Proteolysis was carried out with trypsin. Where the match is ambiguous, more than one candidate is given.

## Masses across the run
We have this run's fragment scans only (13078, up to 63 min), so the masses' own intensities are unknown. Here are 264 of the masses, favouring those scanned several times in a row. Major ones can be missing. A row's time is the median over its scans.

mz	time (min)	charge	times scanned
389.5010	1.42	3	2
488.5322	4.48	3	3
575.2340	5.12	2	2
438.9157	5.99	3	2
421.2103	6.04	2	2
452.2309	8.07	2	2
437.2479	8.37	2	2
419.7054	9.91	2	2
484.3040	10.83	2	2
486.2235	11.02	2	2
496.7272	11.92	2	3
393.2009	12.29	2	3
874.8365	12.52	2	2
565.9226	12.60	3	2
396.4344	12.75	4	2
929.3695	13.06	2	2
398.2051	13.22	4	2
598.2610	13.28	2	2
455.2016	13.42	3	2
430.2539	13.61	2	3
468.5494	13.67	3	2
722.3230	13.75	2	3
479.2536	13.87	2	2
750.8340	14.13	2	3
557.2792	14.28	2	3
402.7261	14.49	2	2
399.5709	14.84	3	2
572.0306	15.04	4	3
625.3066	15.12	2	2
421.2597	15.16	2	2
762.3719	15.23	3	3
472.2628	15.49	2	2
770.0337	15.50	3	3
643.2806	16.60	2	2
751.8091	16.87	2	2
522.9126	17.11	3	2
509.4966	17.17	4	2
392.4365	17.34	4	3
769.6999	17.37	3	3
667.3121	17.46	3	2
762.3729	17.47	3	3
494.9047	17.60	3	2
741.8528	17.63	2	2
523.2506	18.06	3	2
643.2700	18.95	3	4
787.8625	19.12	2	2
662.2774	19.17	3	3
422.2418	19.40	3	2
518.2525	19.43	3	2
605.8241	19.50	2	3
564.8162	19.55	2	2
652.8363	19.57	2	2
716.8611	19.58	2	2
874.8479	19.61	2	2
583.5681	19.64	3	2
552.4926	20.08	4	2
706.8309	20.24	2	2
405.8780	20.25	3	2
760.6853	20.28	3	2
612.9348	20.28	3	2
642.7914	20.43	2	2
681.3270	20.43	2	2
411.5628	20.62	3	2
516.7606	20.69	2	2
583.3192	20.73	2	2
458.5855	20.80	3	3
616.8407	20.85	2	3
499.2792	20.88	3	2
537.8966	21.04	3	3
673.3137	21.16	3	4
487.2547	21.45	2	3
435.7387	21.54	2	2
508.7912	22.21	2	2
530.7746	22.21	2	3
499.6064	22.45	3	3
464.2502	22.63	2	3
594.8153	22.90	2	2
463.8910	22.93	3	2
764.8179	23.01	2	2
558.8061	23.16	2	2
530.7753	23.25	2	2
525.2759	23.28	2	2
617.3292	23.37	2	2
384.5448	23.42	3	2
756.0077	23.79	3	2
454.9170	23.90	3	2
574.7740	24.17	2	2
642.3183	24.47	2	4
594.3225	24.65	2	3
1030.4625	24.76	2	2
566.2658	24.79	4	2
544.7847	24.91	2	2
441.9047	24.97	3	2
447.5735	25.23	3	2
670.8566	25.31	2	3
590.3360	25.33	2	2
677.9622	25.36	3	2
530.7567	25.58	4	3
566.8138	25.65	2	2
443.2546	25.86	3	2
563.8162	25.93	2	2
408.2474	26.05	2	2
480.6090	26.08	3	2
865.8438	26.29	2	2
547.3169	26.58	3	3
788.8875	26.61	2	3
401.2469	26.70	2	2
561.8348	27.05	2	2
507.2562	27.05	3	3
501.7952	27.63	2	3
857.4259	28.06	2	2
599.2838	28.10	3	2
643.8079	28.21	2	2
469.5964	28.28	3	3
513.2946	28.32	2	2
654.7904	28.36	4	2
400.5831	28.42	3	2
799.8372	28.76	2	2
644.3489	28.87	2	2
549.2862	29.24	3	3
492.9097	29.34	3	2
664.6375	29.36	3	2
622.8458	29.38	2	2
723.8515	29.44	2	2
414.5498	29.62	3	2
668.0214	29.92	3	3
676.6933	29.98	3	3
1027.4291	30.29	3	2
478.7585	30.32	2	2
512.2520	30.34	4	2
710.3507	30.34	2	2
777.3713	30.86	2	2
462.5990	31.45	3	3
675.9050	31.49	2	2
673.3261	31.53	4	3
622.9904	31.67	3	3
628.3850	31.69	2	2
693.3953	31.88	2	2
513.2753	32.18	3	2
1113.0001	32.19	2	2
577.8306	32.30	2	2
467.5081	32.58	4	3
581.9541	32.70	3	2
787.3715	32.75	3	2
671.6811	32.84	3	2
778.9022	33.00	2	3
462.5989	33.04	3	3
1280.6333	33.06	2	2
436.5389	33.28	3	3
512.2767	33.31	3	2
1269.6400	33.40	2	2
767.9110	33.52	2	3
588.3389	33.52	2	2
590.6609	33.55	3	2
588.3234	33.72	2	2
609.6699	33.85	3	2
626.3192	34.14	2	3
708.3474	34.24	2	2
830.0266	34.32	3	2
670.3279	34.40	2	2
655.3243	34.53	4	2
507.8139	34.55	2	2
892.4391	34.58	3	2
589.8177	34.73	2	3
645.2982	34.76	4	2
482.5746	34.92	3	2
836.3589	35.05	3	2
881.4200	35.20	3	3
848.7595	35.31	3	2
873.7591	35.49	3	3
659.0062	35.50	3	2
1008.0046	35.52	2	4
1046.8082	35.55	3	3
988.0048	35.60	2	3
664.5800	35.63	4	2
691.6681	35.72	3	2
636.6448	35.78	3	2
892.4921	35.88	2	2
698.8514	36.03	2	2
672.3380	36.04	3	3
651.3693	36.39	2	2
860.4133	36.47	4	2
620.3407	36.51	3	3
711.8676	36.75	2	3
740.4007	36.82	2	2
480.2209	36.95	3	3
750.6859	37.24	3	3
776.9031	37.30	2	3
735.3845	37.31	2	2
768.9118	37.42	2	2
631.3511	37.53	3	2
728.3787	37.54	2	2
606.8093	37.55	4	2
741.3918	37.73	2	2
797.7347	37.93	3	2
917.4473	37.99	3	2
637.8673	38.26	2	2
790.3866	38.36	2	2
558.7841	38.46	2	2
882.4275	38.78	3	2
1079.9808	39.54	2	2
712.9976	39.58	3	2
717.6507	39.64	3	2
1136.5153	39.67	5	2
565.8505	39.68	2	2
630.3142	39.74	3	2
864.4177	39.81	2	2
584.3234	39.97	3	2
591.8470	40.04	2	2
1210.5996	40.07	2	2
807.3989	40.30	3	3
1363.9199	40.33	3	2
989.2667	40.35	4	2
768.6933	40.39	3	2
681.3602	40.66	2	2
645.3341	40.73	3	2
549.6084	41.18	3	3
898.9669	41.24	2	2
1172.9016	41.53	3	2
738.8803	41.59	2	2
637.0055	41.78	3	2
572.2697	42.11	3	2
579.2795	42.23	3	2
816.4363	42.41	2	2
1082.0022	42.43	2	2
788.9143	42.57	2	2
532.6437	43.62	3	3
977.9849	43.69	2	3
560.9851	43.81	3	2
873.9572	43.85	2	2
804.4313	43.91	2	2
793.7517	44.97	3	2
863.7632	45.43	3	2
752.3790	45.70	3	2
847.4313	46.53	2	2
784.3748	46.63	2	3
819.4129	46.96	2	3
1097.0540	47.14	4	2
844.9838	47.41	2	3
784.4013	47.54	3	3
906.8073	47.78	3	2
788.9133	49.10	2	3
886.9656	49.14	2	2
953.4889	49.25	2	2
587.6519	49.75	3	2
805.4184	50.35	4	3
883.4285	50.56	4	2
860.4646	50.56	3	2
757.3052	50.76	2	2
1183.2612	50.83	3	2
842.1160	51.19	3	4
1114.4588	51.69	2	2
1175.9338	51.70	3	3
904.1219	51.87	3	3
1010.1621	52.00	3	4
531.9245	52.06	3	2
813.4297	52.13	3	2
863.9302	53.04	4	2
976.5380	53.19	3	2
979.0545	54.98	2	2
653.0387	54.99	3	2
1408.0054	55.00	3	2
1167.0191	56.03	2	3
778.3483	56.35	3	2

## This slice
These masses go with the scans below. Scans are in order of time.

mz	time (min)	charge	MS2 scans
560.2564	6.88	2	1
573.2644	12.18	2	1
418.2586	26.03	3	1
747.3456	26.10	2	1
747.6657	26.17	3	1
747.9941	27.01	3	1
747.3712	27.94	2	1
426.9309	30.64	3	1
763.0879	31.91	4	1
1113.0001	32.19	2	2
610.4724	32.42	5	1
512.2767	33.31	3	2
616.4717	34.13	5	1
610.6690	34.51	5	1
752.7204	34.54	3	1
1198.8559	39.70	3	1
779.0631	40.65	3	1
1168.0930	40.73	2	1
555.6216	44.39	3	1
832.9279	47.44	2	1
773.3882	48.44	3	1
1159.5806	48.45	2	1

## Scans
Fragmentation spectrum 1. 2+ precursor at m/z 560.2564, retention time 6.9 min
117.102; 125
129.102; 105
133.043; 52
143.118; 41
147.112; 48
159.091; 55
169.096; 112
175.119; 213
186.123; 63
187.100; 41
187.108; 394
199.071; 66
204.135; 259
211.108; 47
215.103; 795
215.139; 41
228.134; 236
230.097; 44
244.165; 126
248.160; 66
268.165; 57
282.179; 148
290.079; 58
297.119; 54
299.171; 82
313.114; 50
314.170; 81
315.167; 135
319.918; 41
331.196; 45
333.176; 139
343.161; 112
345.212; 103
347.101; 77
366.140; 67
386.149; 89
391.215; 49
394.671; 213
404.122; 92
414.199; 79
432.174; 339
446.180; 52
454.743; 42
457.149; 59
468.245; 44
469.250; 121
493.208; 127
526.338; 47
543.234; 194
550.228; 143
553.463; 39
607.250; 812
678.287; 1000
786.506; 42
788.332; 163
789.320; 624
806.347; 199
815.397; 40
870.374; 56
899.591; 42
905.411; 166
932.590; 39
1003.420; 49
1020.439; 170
Proposed peptide: VDVQAGGC(cam)EGK
Certainty: 99%
Other contenders: none close
What each peak is: {"y1": 147.112, "y2": 204.135, "y3": 333.176, "y4": 493.208, "y5": 550.228, "y6": 607.250, "y7": 678.287, "y8": 806.347, "y9": 905.411, "y10": 1020.439, "b2": 215.103, "b3": 314.170, "y1-H2O": 129.102, "y2-H2O": 186.123, "y3-H2O": 315.167, "y8-H2O": 788.332, "y8-NH3": 789.320, "y8-H2O²⁺": 394.671, "y10-NH3": 1003.420, "a2": 187.108, "internal VQ": 228.134, "internal C(cam)E": 290.079, "internal VQA": 299.171, "internal DVQ": 343.161, "internal GC(cam)E": 347.101, "internal GGC(cam)E": 404.122, "internal DVQA": 414.199, "immonium C(cam)": 133.043}

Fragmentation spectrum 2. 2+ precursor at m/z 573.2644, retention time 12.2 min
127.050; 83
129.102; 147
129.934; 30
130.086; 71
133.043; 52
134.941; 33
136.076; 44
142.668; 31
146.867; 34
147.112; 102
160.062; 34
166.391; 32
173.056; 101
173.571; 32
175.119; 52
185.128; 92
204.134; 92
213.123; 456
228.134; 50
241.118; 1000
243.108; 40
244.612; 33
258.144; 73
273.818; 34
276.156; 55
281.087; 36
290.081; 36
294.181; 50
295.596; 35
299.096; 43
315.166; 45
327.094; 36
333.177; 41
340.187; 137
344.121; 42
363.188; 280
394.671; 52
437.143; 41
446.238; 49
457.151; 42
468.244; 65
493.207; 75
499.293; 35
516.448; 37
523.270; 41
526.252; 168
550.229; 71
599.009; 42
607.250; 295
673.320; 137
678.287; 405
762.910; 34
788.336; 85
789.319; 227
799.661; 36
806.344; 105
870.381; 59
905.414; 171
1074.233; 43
Against scan 1, this peptide measures about 26.02 Da heavier. Recurring here: that scan's y2, y3, y4, y5, y6, y7, y8 and y9. Moved by the same mass: scan 1's b2 to 241.118, b3 to 340.187.
Proposed peptide: (+26)-VDVQAGGC(cam)EGK
Certainty: 85%
Other contenders: none close
What each peak is: {"y1": 147.112, "y2": 204.134, "y3": 333.177, "y4": 493.207, "y5": 550.229, "y6": 607.250, "y7": 678.287, "y8": 806.344, "y9": 905.414, "b2": 241.118, "b3": 340.187, "b4": 468.244, "y1-H2O": 129.102, "y1-NH3": 130.086, "y3-H2O": 315.166, "y8-H2O": 788.336, "y8-NH3": 789.319, "y8-H2O²⁺": 394.671, "a2": 213.123, "internal VQ": 228.134, "internal C(cam)E": 290.081, "immonium C(cam)": 133.043}

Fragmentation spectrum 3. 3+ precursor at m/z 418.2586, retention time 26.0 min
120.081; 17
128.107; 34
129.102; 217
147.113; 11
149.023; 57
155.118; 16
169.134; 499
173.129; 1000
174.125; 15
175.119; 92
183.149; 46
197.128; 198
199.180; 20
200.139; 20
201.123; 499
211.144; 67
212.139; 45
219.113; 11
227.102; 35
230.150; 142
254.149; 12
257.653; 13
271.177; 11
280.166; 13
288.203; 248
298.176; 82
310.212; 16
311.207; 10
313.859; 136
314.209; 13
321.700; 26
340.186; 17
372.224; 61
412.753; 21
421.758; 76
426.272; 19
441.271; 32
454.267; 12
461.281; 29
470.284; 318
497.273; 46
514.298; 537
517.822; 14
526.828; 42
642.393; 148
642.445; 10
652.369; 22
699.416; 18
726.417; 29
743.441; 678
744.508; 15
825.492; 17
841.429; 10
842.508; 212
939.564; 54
Proposed peptide: SLLPVTKPEIR
Certainty: 99%
Other contenders: none close
What each peak is: {"y1": 175.119, "y2": 288.203, "y4": 514.298, "y4²⁺": 257.653, "y5": 642.393, "y5²⁺": 321.700, "y6": 743.441, "y6²⁺": 372.224, "y7": 842.508, "y7²⁺": 421.758, "y8": 939.564, "y8²⁺": 470.284, "y8³⁺": 313.859, "y9²⁺": 526.828, "b2": 201.123, "b3": 314.209, "y2-NH3": 271.177, "y4-NH3": 497.273, "y6-NH3": 726.417, "y7-H2O²⁺": 412.753, "y8-H2O²⁺": 461.281, "y9-H2O²⁺": 517.822, "a2": 173.129, "internal PV-CO": 169.134, "internal LP-CO": 183.149, "internal PV": 197.128, "internal LP": 211.144, "internal TK-H2O": 212.139, "internal PE": 227.102, "internal TK": 230.150, "internal PVT-H2O": 280.166, "internal PVT": 298.176, "internal LPV": 310.212, "internal PEI": 340.186, "internal PVTK": 426.272, "internal PVTKPE": 652.369}

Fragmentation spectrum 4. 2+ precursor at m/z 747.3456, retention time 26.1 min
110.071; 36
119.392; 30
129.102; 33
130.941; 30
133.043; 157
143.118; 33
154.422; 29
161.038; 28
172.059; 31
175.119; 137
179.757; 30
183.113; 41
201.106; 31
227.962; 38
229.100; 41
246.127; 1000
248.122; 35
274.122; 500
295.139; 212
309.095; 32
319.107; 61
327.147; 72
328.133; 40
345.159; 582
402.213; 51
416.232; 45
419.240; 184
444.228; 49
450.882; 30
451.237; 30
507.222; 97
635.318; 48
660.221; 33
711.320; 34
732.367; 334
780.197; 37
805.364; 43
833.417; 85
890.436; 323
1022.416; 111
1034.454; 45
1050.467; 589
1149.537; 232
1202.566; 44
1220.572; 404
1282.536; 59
Proposed peptide: C(cam)IAVC(cam)GTPSEPFR
Certainty: 99%
Other contenders: none close
What each peak is: {"y1": 175.119, "y3": 419.240, "y5": 635.318, "y6": 732.367, "y7": 833.417, "y8": 890.436, "y9": 1050.467, "y10": 1149.537, "y11": 1220.572, "b2": 274.122, "b3": 345.159, "b4": 444.228, "y3-NH3": 402.213, "y11-H2O": 1202.566, "b3-H2O": 327.147, "a1": 133.043, "a2": 246.127, "a4": 416.232, "internal C(cam)GT": 319.107}

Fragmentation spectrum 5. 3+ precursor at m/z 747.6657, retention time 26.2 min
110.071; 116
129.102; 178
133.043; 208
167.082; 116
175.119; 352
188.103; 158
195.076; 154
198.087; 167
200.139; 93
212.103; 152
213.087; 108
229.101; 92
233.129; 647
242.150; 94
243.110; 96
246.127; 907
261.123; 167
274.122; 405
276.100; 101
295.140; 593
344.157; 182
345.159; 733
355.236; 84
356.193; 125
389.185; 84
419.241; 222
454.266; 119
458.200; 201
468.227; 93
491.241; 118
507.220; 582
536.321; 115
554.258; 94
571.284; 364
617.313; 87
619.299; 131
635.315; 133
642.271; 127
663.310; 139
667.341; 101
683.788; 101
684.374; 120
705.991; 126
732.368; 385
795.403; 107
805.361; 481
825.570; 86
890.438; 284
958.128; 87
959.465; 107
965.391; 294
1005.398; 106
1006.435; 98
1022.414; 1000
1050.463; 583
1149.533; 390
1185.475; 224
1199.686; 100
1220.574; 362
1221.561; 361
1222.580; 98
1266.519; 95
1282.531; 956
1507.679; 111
Proposed peptide: NTQNLLQM(ox)PYGC(cam)GEQNMAR
Certainty: 99%
Other contenders: none close
What each peak is: {"y1": 175.119, "y4": 491.241, "y4²⁺": 246.127, "y5": 619.299, "y7": 805.361, "y8": 965.391, "y9": 1022.414, "y10": 1185.475, "y11": 1282.531, "b3": 344.157, "b4": 458.200, "b5": 571.284, "b6": 684.374, "b8": 959.465, "y9-NH3": 1005.398, "b2-H2O": 198.087, "b5-NH3": 554.258, "b6-NH3": 667.341, "b7-NH3": 795.403, "a2": 188.103, "internal PY-CO": 233.129, "internal LQ": 242.150, "internal QN": 243.110, "internal PY": 261.123, "internal QM(ox)": 276.100, "internal LLQ": 355.236, "internal QNL": 356.193, "internal LQM(ox)": 389.185, "immonium C(cam)": 133.043}
Probably mixed in: C(cam)IAVC(cam)GTPSEPFR [z=2] - b2 274.122, b3 345.159, y3 419.241, y5 635.315, y6 732.368, y8 890.438, y9 1050.463, y10 1149.533, y11 1220.574

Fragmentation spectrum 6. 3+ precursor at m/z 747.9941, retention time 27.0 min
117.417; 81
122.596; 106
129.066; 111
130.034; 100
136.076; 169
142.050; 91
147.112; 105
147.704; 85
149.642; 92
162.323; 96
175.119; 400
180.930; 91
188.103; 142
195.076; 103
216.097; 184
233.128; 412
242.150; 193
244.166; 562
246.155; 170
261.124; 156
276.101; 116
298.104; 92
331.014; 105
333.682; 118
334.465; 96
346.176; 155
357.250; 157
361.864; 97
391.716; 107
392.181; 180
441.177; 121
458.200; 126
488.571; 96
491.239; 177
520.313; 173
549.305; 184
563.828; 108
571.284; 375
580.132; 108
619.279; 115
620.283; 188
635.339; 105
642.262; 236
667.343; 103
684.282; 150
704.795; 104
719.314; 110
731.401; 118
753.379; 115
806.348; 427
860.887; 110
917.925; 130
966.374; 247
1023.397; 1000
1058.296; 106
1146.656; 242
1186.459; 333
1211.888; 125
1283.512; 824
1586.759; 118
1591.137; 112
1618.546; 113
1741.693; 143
Relative to scan 5, this peptide measures about 0.99 Da heavier. Recurring here: scan 5's b4, b5, y1 and y4. Moved by the same mass: scan 5's y5 to 620.283, y7 to 806.348, y8 to 966.374, y9 to 1023.397, y10 to 1186.459.
Proposed peptide: NTQNLLQM(ox)PYGC(cam)GEQ(deam)NMAR
Certainty: 90%
Other contenders: NTQNLLQM(ox)PYGC(cam)GEQN(deam)MAR (prob. 5%)
What each peak is for the leading candidate: {"y1": 175.119, "y2": 246.155, "y4": 491.239, "y5": 620.283, "y7": 806.348, "y8": 966.374, "y9": 1023.397, "y10": 1186.459, "y11": 1283.512, "y11²⁺": 642.262, "b2": 216.097, "b4": 458.200, "b5": 571.284, "b4-NH3": 441.177, "b6-NH3": 667.343, "a2": 188.103, "internal PY-CO": 233.128, "internal LQ": 242.150, "internal PY": 261.124, "internal QM(ox)": 276.101, "immonium Y": 136.076}

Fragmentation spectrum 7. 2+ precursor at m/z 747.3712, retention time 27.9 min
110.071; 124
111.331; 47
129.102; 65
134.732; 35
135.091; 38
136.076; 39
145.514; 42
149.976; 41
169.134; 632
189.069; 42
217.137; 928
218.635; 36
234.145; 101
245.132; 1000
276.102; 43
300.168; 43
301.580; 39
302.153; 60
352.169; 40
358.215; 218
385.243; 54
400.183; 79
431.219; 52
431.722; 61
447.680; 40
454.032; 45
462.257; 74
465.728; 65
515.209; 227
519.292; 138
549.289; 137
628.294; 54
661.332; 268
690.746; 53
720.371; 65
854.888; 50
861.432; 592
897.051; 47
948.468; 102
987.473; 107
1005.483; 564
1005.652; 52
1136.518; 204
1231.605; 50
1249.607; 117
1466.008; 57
Proposed peptide: LMLMGSPSQSDISK
Certainty: 99%
Other contenders: none close
What each peak is: {"y2": 234.145, "y4": 462.257, "y5": 549.289, "y8": 861.432, "y8²⁺": 431.219, "y9": 948.468, "y10": 1005.483, "y11": 1136.518, "y12": 1249.607, "b2": 245.132, "b3": 358.215, "y1-H2O": 129.102, "y9-H2O²⁺": 465.728, "y10-H2O": 987.473, "y12-H2O": 1231.605, "a2": 217.137, "internal MG": 189.069, "internal MGS": 276.102, "internal LMG": 302.153, "internal SPSQ": 400.183, "internal PSQSD": 515.209, "internal PSQSDI": 628.294}

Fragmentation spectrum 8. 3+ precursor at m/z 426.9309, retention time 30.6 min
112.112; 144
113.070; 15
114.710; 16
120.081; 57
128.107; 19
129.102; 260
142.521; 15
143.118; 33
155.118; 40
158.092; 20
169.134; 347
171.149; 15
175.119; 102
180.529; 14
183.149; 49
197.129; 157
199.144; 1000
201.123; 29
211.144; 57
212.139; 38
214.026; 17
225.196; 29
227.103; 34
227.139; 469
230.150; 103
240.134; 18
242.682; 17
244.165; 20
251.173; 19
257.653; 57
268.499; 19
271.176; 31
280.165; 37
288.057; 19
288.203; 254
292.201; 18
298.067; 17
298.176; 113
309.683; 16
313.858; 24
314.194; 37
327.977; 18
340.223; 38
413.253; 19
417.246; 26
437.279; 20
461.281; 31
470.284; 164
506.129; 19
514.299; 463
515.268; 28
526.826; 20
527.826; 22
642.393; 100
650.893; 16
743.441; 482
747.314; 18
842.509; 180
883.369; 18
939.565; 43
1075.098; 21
Against scan 3, the neutral mass is about 26.02 Da heavier. The peaks in common include that scan's y4²⁺, y5, y6, y7, y8, y8²⁺, y8³⁺ and y9²⁺. Moved by the same mass: scan 3's b2 to 227.139, b3 to 340.223.
Proposed peptide: (+26)-SLLPVTKPEIR
Certainty: 80%
Other contenders: none close
What each peak is: {"y1": 175.119, "y2": 288.203, "y3": 417.246, "y4": 514.299, "y4²⁺": 257.653, "y5": 642.393, "y6": 743.441, "y7": 842.509, "y8": 939.565, "y8²⁺": 470.284, "y8³⁺": 313.858, "y9²⁺": 526.826, "b2": 227.139, "b3": 340.223, "b4": 437.279, "y1-NH3": 158.092, "y2-NH3": 271.176, "y8-H2O²⁺": 461.281, "a2": 199.144, "internal PV-CO": 169.134, "internal LP-CO": 183.149, "internal PV": 197.129, "internal VT": 201.123, "internal LP": 211.144, "internal TK-H2O": 212.139, "internal PE": 227.103, "internal TK": 230.150, "internal PVT-H2O": 280.165, "internal PVT": 298.176}

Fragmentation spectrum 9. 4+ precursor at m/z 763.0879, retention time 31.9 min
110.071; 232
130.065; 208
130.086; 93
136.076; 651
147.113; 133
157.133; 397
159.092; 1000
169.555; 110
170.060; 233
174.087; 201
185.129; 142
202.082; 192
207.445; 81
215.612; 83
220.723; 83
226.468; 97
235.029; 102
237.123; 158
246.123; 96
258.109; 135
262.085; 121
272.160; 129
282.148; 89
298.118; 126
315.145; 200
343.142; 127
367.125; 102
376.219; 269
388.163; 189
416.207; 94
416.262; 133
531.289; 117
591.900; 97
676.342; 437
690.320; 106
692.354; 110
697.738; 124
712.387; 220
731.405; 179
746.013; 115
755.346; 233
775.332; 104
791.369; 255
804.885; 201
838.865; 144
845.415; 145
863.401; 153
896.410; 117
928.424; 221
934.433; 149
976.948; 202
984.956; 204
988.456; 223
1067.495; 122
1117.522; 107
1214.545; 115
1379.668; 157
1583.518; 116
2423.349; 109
Proposed peptide: NSWQEGDTYTC(cam)VVMHEALHN(deam)HYTQK
Certainty: 90%
Other contenders: none close
What each peak is: {"y1": 147.113, "y3": 376.219, "y5": 676.342, "y6": 791.369, "y7": 928.424, "y12²⁺": 755.346, "y13²⁺": 804.885, "y15²⁺": 934.433, "y16²⁺": 984.956, "b2": 202.082, "b3": 388.163, "y1-NH3": 130.086, "y14-H2O²⁺": 845.415, "a2": 174.087, "internal AL-CO": 157.133, "internal AL": 185.129, "internal QE": 258.109, "internal TC(cam)": 262.085, "internal WQ": 315.145, "immonium H": 110.071, "immonium Y": 136.076, "immonium W": 159.092}

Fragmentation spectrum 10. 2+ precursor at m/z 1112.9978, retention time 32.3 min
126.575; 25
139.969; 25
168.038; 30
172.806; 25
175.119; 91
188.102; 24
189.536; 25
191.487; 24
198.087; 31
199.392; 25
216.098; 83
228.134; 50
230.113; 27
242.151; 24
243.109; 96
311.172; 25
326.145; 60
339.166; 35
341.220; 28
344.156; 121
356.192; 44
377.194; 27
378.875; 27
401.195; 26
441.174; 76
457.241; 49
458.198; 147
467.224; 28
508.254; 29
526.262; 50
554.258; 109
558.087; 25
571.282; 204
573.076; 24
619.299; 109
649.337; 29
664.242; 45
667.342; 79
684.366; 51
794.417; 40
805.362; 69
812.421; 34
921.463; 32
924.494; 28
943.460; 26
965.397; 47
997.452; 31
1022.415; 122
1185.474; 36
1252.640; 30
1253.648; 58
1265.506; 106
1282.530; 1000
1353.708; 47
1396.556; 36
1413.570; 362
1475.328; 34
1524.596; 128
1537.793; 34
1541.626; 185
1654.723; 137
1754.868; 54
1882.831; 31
Against scan 5, the neutral mass is about 15.99 Da lighter. Recurring here: that scan's b6, y1, y5, y7, y8, y9, y10 and y11. Moved by the same mass: scan 5's b8 to 943.460.
Proposed peptide: NTQNLLQMPYGC(cam)GEQNMAR
Certainty: 99%
Other contenders: none close
What each peak is: {"y1": 175.119, "y3": 377.194, "y5": 619.299, "y7": 805.362, "y8": 965.397, "y9": 1022.415, "y10": 1185.474, "y11": 1282.530, "y12": 1413.570, "y13": 1541.626, "y14": 1654.723, "b2": 216.098, "b3": 344.156, "b4": 458.198, "b5": 571.282, "b6": 684.366, "b7": 812.421, "b8": 943.460, "y11-NH3": 1265.506, "y13-NH3": 1524.596, "b2-H2O": 198.087, "b3-H2O": 326.145, "b4-NH3": 441.174, "b5-NH3": 554.258, "b6-NH3": 667.342, "b7-H2O": 794.417, "a2": 188.102, "internal NL": 228.134, "internal TQ": 230.113, "internal LQ": 242.151, "internal QN": 243.109, "internal NLL": 341.220, "internal QNL": 356.192, "internal TQNL": 457.241, "internal PYGC(cam)GE": 664.242}

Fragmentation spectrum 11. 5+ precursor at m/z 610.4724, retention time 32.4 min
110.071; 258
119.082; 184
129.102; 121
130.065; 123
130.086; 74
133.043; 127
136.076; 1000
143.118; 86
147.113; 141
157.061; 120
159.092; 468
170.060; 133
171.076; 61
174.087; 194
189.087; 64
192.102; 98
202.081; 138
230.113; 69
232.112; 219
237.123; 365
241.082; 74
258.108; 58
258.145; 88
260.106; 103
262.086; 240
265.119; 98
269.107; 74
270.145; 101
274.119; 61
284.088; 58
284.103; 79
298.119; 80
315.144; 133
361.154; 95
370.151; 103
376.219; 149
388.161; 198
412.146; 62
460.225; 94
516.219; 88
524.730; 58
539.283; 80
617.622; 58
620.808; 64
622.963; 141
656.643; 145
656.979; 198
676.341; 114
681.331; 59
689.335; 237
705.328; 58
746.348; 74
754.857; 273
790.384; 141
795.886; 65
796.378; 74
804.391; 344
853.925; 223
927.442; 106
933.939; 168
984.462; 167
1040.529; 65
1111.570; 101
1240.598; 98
Relative to scan 9, the neutral mass is about 1.00 Da lighter. The peaks in common include that scan's b2, b3, y1, y3 and y5. Shifted by that mass, divided by the ion's charge: that scan's y6 to 790.384, y7 to 927.442, y12²⁺ to 754.857, y13²⁺ to 804.391, y15²⁺ to 933.939.
Proposed peptide: NSWQEGDTYTC(cam)VVMHEALHNHYTQK
Certainty: 99%
Other contenders: none close
What each peak is: {"y1": 147.113, "y3": 376.219, "y4": 539.283, "y4²⁺": 270.145, "y5": 676.341, "y6": 790.384, "y7": 927.442, "y8": 1040.529, "y9": 1111.570, "y10": 1240.598, "y10²⁺": 620.808, "y11²⁺": 689.335, "y12²⁺": 754.857, "y13²⁺": 804.391, "y14²⁺": 853.925, "y15²⁺": 933.939, "y15³⁺": 622.963, "y16²⁺": 984.462, "y16³⁺": 656.643, "b2": 202.081, "b3": 388.161, "b4": 516.219, "y1-H2O": 129.102, "y1-NH3": 130.086, "y2-NH3": 258.145, "y12-NH3²⁺": 746.348, "b3-H2O": 370.151, "a2": 174.087, "internal TQ": 230.113, "internal C(cam)V-CO": 232.112, "internal TY-CO": 237.123, "internal QE": 258.108, "internal C(cam)V": 260.106, "internal TC(cam)": 262.086, "internal TY": 265.119, "internal MH": 269.107, "internal SW": 274.119, "internal WQ": 315.144, "internal TC(cam)V": 361.154, "internal TC(cam)VV": 460.225, "immonium H": 110.071, "immonium C(cam)": 133.043, "immonium Y": 136.076, "immonium W": 159.092, "y16³⁺+i": 656.979}

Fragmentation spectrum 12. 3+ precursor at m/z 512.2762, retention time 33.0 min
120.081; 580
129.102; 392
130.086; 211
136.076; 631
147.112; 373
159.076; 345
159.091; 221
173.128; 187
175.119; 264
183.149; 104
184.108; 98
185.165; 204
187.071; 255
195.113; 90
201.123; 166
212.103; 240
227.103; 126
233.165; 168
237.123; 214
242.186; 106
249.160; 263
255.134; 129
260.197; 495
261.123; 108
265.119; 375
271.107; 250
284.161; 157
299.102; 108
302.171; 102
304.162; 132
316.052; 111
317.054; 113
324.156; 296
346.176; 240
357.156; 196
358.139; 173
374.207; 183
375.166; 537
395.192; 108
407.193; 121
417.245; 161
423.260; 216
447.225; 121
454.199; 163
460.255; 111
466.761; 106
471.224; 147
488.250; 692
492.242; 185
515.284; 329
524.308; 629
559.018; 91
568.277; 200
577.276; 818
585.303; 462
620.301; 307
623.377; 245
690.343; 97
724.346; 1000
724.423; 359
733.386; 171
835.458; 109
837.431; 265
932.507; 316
Proposed peptide: NPYLPPETVTYLK
Certainty: 99%
Other contenders: none close
What each peak is: {"y1": 147.112, "y2": 260.197, "y3": 423.260, "y4": 524.308, "y5": 623.377, "y6": 724.423, "b2": 212.103, "b3": 375.166, "b4": 488.250, "b5": 585.303, "y1-H2O": 129.102, "y1-NH3": 130.086, "y2-H2O": 242.186, "y7-H2O": 835.458, "y8-H2O": 932.507, "y8-H2O²⁺": 466.761, "y9-H2O²⁺": 515.284, "b3-H2O": 357.156, "b3-NH3": 358.139, "b4-NH3": 471.224, "b5-NH3": 568.277, "a2": 184.108, "a4": 460.255, "internal TV-CO": 173.128, "internal PP": 195.113, "internal TV": 201.123, "internal PE": 227.103, "internal TY-CO": 237.123, "internal PY": 261.123, "internal TY": 265.119, "internal TVT-H2O": 284.161, "internal TVT": 302.171, "internal PPE": 324.156, "internal PYL": 374.207, "immonium Y": 136.076}

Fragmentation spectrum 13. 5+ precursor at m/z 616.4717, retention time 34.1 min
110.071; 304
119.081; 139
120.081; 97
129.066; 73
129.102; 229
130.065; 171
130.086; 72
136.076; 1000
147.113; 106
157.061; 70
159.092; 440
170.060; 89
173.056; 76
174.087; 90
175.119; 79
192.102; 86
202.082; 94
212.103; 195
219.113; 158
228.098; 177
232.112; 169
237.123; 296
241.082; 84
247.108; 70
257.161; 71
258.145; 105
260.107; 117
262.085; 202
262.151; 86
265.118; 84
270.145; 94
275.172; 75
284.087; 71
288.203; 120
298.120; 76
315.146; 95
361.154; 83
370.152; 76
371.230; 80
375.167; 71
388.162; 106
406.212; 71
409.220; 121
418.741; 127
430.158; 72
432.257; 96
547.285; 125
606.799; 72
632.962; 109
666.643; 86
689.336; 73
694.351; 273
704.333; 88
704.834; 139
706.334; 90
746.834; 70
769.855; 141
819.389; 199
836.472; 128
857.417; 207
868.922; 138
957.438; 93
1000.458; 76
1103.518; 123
Proposed peptide: NSWQEGDTYTC(cam)VVM(ox)HE(me)ALHNHYTQK
Certainty: 30%
Other contenders: none close
What each peak is: {"y1": 147.113, "y2": 275.172, "y4²⁺": 270.145, "y12²⁺": 769.855, "y13²⁺": 819.389, "y14²⁺": 868.922, "y15³⁺": 632.962, "y16³⁺": 666.643, "b2": 202.082, "b3": 388.162, "y1-H2O": 129.102, "y1-NH3": 130.086, "y2-H2O": 257.161, "y2-NH3": 258.145, "y9-H2O²⁺": 547.285, "b3-H2O": 370.152, "a2": 174.087, "internal TC(cam)V": 361.154, "internal QEGD": 430.158, "immonium H": 110.071, "immonium Y": 136.076, "immonium W": 159.092}

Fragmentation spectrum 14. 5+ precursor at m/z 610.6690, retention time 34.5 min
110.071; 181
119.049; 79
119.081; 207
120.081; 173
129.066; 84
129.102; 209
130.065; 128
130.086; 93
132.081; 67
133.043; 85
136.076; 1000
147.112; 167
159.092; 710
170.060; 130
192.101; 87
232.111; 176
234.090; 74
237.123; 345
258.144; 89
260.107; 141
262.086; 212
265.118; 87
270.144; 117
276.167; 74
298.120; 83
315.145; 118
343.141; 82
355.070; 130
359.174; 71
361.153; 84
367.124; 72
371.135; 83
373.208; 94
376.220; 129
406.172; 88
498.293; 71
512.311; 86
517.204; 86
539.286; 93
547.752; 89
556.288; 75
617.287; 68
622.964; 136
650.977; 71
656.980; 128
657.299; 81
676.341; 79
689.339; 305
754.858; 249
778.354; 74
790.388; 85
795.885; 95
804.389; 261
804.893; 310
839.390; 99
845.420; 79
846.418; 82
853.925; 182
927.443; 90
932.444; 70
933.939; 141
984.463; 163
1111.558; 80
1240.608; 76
Same neutral mass as scan 9, at another charge, but 3 min later. A modification may sit on another residue here, which would move the fragments between the two sites. Recurring here: that scan's y1, y3 and y5.
Proposed peptide: N(deam)SWQEGDTYTC(cam)VVMHEALHNHYTQK
Certainty: 95%
Other contenders: none close
What each peak is: {"y1": 147.112, "y3": 376.220, "y4": 539.286, "y4²⁺": 270.144, "y5": 676.341, "y6": 790.388, "y7": 927.443, "y9": 1111.558, "y9²⁺": 556.288, "y10": 1240.608, "y11²⁺": 689.339, "y12²⁺": 754.858, "y13²⁺": 804.389, "y14²⁺": 853.925, "y15²⁺": 933.939, "y15³⁺": 622.964, "y16²⁺": 984.463, "b4": 517.204, "y1-H2O": 129.102, "y1-NH3": 130.086, "y2-NH3": 258.144, "y13-NH3²⁺": 795.885, "y14-NH3²⁺": 845.420, "b3-H2O": 371.135, "a3": 361.153, "internal C(cam)V-CO": 232.111, "internal TC(cam)-CO": 234.090, "internal TY-CO": 237.123, "internal C(cam)V": 260.107, "internal TC(cam)": 262.086, "internal TY": 265.118, "internal WQ": 315.145, "internal C(cam)VV": 359.174, "immonium H": 110.071, "immonium C(cam)": 133.043, "immonium Y": 136.076, "immonium W": 159.092, "y13²⁺+i": 804.893}

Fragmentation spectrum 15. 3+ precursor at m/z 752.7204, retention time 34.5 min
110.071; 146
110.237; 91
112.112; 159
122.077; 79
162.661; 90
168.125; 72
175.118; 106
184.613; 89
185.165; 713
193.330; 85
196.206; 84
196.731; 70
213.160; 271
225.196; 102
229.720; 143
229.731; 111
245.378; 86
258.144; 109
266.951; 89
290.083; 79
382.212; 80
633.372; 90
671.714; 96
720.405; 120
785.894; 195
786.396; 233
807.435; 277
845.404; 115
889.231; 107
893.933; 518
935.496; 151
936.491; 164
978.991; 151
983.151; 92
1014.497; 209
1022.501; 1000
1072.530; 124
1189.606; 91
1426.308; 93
Proposed peptide: IVSGISEGQVETVQSSPITFR + a sodium ion in place of a proton (+21.982 Da) (site open)
Certainty: 40%
Other contenders: none close
What each peak is: {"y1": 175.118, "y5": 633.372, "y6": 720.405, "y7": 807.435, "y8": 935.496, "y14²⁺": 785.894, "y16²⁺": 893.933, "y18²⁺": 978.991, "y19²⁺": 1022.501, "b2": 213.160, "a2": 185.165, "internal SGI": 258.144, "y14²⁺+i": 786.396, "y8+i": 936.491}

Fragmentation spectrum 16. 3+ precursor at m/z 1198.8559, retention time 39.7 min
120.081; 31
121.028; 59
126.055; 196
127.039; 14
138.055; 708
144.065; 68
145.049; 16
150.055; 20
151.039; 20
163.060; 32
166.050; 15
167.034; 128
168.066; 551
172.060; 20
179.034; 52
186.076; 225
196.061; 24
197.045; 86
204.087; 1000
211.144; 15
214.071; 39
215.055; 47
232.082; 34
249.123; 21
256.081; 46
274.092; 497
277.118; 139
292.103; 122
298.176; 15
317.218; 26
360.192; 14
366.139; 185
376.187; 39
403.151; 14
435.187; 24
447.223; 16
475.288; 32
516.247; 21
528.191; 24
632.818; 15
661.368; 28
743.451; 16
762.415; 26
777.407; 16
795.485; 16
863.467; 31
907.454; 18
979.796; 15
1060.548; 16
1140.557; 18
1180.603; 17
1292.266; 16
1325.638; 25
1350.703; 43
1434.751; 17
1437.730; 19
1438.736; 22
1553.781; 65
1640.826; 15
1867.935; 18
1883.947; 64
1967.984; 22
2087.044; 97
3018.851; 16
Proposed peptide: FEVASPLYN(HexNAc3Hex5NeuAc1)TTWSAGLK
Certainty: 90%
Other contenders: none close
What each peak is: {"y3": 317.218, "y5": 475.288, "y6": 661.368, "y7": 762.415, "y8": 863.467, "y10": 1140.557, "y12": 1350.703, "y13": 1437.730, "b2": 277.118, "b3": 376.187, "b4": 447.223, "b8": 907.454, "b5-H2O": 516.247, "a2": 249.123, "ox HexNAc fragment": 138.055, "ox HexNAc fragment": 144.065, "ox HexNAc-2H2O": 168.066, "ox HexNAc-H2O": 186.076, "ox HexNAc": 204.087, "ox NeuAc-H2O": 274.092, "ox NeuAc": 292.103, "ox HexHexNAc": 366.139, "ox Hex2HexNAc": 528.191, "Y0": 1883.947, "Y1": 2087.044, "internal PL": 211.144, "internal SPL": 298.176, "immonium F": 120.081, "y13+i": 1438.736}

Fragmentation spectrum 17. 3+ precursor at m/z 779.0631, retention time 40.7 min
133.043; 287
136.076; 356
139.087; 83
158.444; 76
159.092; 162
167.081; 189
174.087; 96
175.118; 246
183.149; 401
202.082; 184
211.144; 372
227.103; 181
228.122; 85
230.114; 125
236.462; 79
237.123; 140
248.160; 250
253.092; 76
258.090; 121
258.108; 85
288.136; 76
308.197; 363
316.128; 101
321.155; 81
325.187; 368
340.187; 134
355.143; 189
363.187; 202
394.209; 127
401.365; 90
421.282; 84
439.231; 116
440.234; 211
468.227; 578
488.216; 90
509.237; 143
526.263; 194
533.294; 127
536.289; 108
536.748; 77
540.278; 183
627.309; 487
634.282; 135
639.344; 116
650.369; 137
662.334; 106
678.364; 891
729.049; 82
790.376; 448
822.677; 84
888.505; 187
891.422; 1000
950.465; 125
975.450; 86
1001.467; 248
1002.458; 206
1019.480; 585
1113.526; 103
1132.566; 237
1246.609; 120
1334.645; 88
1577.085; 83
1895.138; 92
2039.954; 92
Proposed peptide: C(cam)PPLPLPLNSNLQTYSTTYR
Certainty: 99%
Other contenders: none close
What each peak is: {"y1": 175.118, "y3": 439.231, "y4": 540.278, "y5": 627.309, "y6": 790.376, "y7": 891.422, "y8": 1019.480, "y9": 1132.566, "y10": 1246.609, "b2": 258.090, "b3": 355.143, "b4": 468.227, "b6": 678.364, "b8": 888.505, "y2-NH3": 321.155, "y8-H2O": 1001.467, "y8-NH3": 1002.458, "a1": 133.043, "a4": 440.234, "a6": 650.369, "internal NS-CO": 174.087, "internal PL-CO": 183.149, "internal NS": 202.082, "internal PL": 211.144, "internal QT": 230.114, "internal PPL": 308.197, "internal NSN": 316.128, "internal PLN": 325.187, "internal PLPL": 421.282, "internal PLNSN": 526.263, "internal PLNSNL": 639.344, "immonium Y": 136.076}

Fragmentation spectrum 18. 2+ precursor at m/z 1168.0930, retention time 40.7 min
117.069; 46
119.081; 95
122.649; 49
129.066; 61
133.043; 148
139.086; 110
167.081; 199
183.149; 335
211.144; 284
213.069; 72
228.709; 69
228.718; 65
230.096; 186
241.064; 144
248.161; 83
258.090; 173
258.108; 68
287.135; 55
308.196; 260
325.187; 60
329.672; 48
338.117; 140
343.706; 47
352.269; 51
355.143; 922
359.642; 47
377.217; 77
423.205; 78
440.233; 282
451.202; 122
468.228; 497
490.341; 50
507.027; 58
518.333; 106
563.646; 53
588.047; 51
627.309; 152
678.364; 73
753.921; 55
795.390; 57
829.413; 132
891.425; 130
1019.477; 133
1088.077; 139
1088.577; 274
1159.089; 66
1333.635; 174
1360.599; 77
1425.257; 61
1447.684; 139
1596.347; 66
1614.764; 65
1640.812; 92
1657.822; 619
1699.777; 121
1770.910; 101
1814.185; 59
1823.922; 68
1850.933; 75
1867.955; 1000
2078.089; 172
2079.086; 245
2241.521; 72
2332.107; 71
The same neutral mass as scan 17, at another charge and at about the same time. Shared peaks include that scan's b2, b3, b4, b6, y5, y7 and y8.
Proposed peptide: C(cam)PPLPLPLNSNLQTYSTTYR
Certainty: 99%
Other contenders: none close
What each peak is: {"y5": 627.309, "y7": 891.425, "y8": 1019.477, "y11": 1333.635, "y12": 1447.684, "y14": 1657.822, "y14²⁺": 829.413, "y15": 1770.910, "y16": 1867.955, "y18": 2078.089, "y19²⁺": 1088.077, "b2": 258.090, "b3": 355.143, "b4": 468.228, "b6": 678.364, "y16-NH3": 1850.933, "a1": 133.043, "a2": 230.096, "a4": 440.233, "prec-H2O²⁺": 1159.089, "internal PL-CO": 183.149, "internal PL": 211.144, "internal PPL": 308.196, "internal PLN": 325.187, "internal PPLPL": 518.333, "y19²⁺+i": 1088.577, "y18+i": 2079.086}

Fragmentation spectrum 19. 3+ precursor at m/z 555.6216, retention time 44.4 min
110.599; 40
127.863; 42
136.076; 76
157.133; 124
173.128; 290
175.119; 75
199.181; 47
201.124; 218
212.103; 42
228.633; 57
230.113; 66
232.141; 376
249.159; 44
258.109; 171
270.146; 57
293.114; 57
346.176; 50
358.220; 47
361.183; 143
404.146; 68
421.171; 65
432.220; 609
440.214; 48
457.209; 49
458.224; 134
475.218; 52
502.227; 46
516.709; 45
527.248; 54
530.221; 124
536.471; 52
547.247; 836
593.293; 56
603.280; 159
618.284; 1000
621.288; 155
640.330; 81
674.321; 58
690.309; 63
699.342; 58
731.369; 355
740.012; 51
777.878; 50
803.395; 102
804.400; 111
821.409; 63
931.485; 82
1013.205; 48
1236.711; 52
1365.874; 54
Proposed peptide: SLQEYLSILAN(deam)AEGR
Certainty: 99%
Other contenders: none close
What each peak is: {"y1": 175.119, "y2": 232.141, "y3": 361.183, "y4": 432.220, "y5": 547.247, "y6": 618.284, "y7": 731.369, "y9": 931.485, "b2": 201.124, "b4": 458.224, "b5": 621.288, "b7": 821.409, "y5-NH3": 530.221, "b4-H2O": 440.214, "b5-H2O": 603.280, "b7-H2O": 803.395, "a2": 173.128, "a5": 593.293, "internal QE-CO": 230.113, "internal QE": 258.109, "internal EY": 293.114, "internal QEY": 421.171, "immonium Y": 136.076}

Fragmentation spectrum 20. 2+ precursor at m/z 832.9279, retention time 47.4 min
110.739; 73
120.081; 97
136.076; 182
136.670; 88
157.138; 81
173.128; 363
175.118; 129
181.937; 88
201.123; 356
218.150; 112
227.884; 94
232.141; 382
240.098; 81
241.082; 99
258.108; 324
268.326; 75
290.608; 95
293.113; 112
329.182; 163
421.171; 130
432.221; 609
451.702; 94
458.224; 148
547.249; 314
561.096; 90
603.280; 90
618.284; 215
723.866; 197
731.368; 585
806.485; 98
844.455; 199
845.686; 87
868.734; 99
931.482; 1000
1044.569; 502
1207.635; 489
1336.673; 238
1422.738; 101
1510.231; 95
The same neutral mass as scan 19, at another charge, but 3 min later. Recurring here: that scan's b4, y1, y2, y4, y5, y6, y7 and y9.
Proposed peptide: SLQEYLSILAN(deam)AEGR
Certainty: 99%
Other contenders: none close
What each peak is: {"y1": 175.118, "y2": 232.141, "y4": 432.221, "y5": 547.249, "y6": 618.284, "y7": 731.368, "y8": 844.455, "y9": 931.482, "y10": 1044.569, "y11": 1207.635, "y12": 1336.673, "b2": 201.123, "b3": 329.182, "b4": 458.224, "y13-H2O²⁺": 723.866, "b5-H2O": 603.280, "a2": 173.128, "internal QE-H2O": 240.098, "internal QE": 258.108, "internal EY": 293.113, "internal QEY": 421.171, "immonium Y": 136.076}

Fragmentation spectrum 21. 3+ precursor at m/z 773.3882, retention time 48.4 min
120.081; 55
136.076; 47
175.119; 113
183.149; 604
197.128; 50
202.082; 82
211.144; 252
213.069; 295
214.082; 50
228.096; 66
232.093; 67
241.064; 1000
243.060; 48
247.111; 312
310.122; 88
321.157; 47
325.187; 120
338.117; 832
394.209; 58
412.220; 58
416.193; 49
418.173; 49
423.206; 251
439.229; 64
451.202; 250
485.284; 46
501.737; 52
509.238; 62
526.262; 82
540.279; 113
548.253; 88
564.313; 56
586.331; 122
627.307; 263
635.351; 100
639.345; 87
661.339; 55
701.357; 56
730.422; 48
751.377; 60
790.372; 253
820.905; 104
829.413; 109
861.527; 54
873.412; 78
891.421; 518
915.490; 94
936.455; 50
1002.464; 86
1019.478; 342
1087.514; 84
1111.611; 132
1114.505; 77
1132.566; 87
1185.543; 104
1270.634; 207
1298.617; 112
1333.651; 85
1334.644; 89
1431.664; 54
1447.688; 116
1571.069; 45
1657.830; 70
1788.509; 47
Against scan 17, the neutral mass is about 17.02 Da lighter. Shared peaks include that scan's y1, y3, y4, y5, y6, y7, y8 and y9. Moved by the same mass: that scan's b2 to 241.064, b3 to 338.117, b4 to 451.202, b6 to 661.339.
Proposed peptide: C(pyrocam)PPLPLPLNSNLQTYSTTYR
Certainty: 75%
Other contenders: none close
What each peak is: {"y1": 175.119, "y3": 439.229, "y4": 540.279, "y5": 627.307, "y6": 790.372, "y7": 891.421, "y8": 1019.478, "y9": 1132.566, "y11": 1333.651, "y12": 1447.688, "y14": 1657.830, "y14²⁺": 829.413, "b2": 241.064, "b3": 338.117, "b4": 451.202, "b5": 548.253, "b6": 661.339, "y2-NH3": 321.157, "y7-H2O": 873.412, "y8-NH3": 1002.464, "y8-NH3²⁺": 501.737, "y14-NH3²⁺": 820.905, "a2": 213.069, "a3": 310.122, "a4": 423.206, "internal PL-CO": 183.149, "internal NS": 202.082, "internal PL": 211.144, "internal PLN": 325.187, "internal PLNS": 412.220, "internal PLNSN": 526.262, "internal PLNSNL": 639.345, "immonium Y": 136.076, "y11+i": 1334.644}

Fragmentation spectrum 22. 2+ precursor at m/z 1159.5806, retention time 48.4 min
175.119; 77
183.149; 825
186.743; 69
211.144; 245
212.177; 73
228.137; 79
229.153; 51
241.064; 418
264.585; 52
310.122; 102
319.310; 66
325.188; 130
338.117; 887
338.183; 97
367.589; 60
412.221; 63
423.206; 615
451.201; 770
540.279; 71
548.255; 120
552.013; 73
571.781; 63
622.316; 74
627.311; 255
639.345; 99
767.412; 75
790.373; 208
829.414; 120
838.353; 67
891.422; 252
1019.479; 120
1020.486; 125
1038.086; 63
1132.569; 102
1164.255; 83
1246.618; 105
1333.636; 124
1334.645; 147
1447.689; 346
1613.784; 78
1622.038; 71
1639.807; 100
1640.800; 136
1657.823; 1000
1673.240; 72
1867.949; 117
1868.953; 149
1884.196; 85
Against scan 17, the neutral mass is about 17.02 Da lighter. The peaks in common include that scan's y1, y4, y5, y6, y7, y8, y9 and y10. Shifted by that mass: scan 17's b2 to 241.064, b3 to 338.117, b4 to 451.201.
Proposed peptide: C(pyrocam)PPLPLPLNSNLQTYSTTYR
Certainty: 75%
Other contenders: none close
What each peak is: {"y1": 175.119, "y2": 338.183, "y4": 540.279, "y5": 627.311, "y6": 790.373, "y7": 891.422, "y8": 1019.479, "y9": 1132.569, "y10": 1246.618, "y11": 1333.636, "y12": 1447.689, "y14": 1657.823, "y14²⁺": 829.414, "y16": 1867.949, "b2": 241.064, "b3": 338.117, "b4": 451.201, "b5": 548.255, "y14-H2O": 1639.807, "y14-NH3": 1640.800, "a3": 310.122, "a4": 423.206, "internal PL-CO": 183.149, "internal PL": 211.144, "internal PLN": 325.188, "internal PLNS": 412.221, "internal PLNSNL": 639.345, "y8+i": 1020.486, "y11+i": 1334.645, "y16+i": 1868.953}

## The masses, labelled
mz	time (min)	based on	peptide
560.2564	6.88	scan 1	VDVQAGGC(cam)EGK
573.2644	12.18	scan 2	(+26)-VDVQAGGC(cam)EGK
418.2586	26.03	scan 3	SLLPVTKPEIR
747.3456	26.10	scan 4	C(cam)IAVC(cam)GTPSEPFR
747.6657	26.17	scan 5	NTQNLLQM(ox)PYGC(cam)GEQNMAR
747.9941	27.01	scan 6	NTQNLLQM(ox)PYGC(cam)GEQ(deam)NMAR (site uncertain)
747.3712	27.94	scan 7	LMLMGSPSQSDISK
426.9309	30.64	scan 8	(+26)-SLLPVTKPEIR (uncertain)
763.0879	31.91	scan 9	NSWQEGDTYTC(cam)VVMHEALHN(deam)HYTQK
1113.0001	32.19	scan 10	NTQNLLQMPYGC(cam)GEQNMAR
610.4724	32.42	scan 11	NSWQEGDTYTC(cam)VVMHEALHNHYTQK
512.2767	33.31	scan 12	NPYLPPETVTYLK
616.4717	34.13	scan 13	NSWQEGDTYTC(cam)VVM(ox)HE(me)ALHNHYTQK (only a guess)
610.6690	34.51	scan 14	N(deam)SWQEGDTYTC(cam)VVMHEALHNHYTQK
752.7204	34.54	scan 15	IVSGISEGQVETVQSSPITFR with a sodium ion in place of a proton (+21.982 Da); the site is not settled (only a guess)
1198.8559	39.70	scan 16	FEVASPLYN(HexNAc3Hex5NeuAc1)TTWSAGLK
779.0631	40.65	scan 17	C(cam)PPLPLPLNSNLQTYSTTYR
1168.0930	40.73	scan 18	C(cam)PPLPLPLNSNLQTYSTTYR
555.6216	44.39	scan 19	SLQEYLSILAN(deam)AEGR
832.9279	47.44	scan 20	SLQEYLSILAN(deam)AEGR
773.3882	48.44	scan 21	C(pyrocam)PPLPLPLNSNLQTYSTTYR (uncertain)
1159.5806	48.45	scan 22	C(pyrocam)PPLPLPLNSNLQTYSTTYR (uncertain)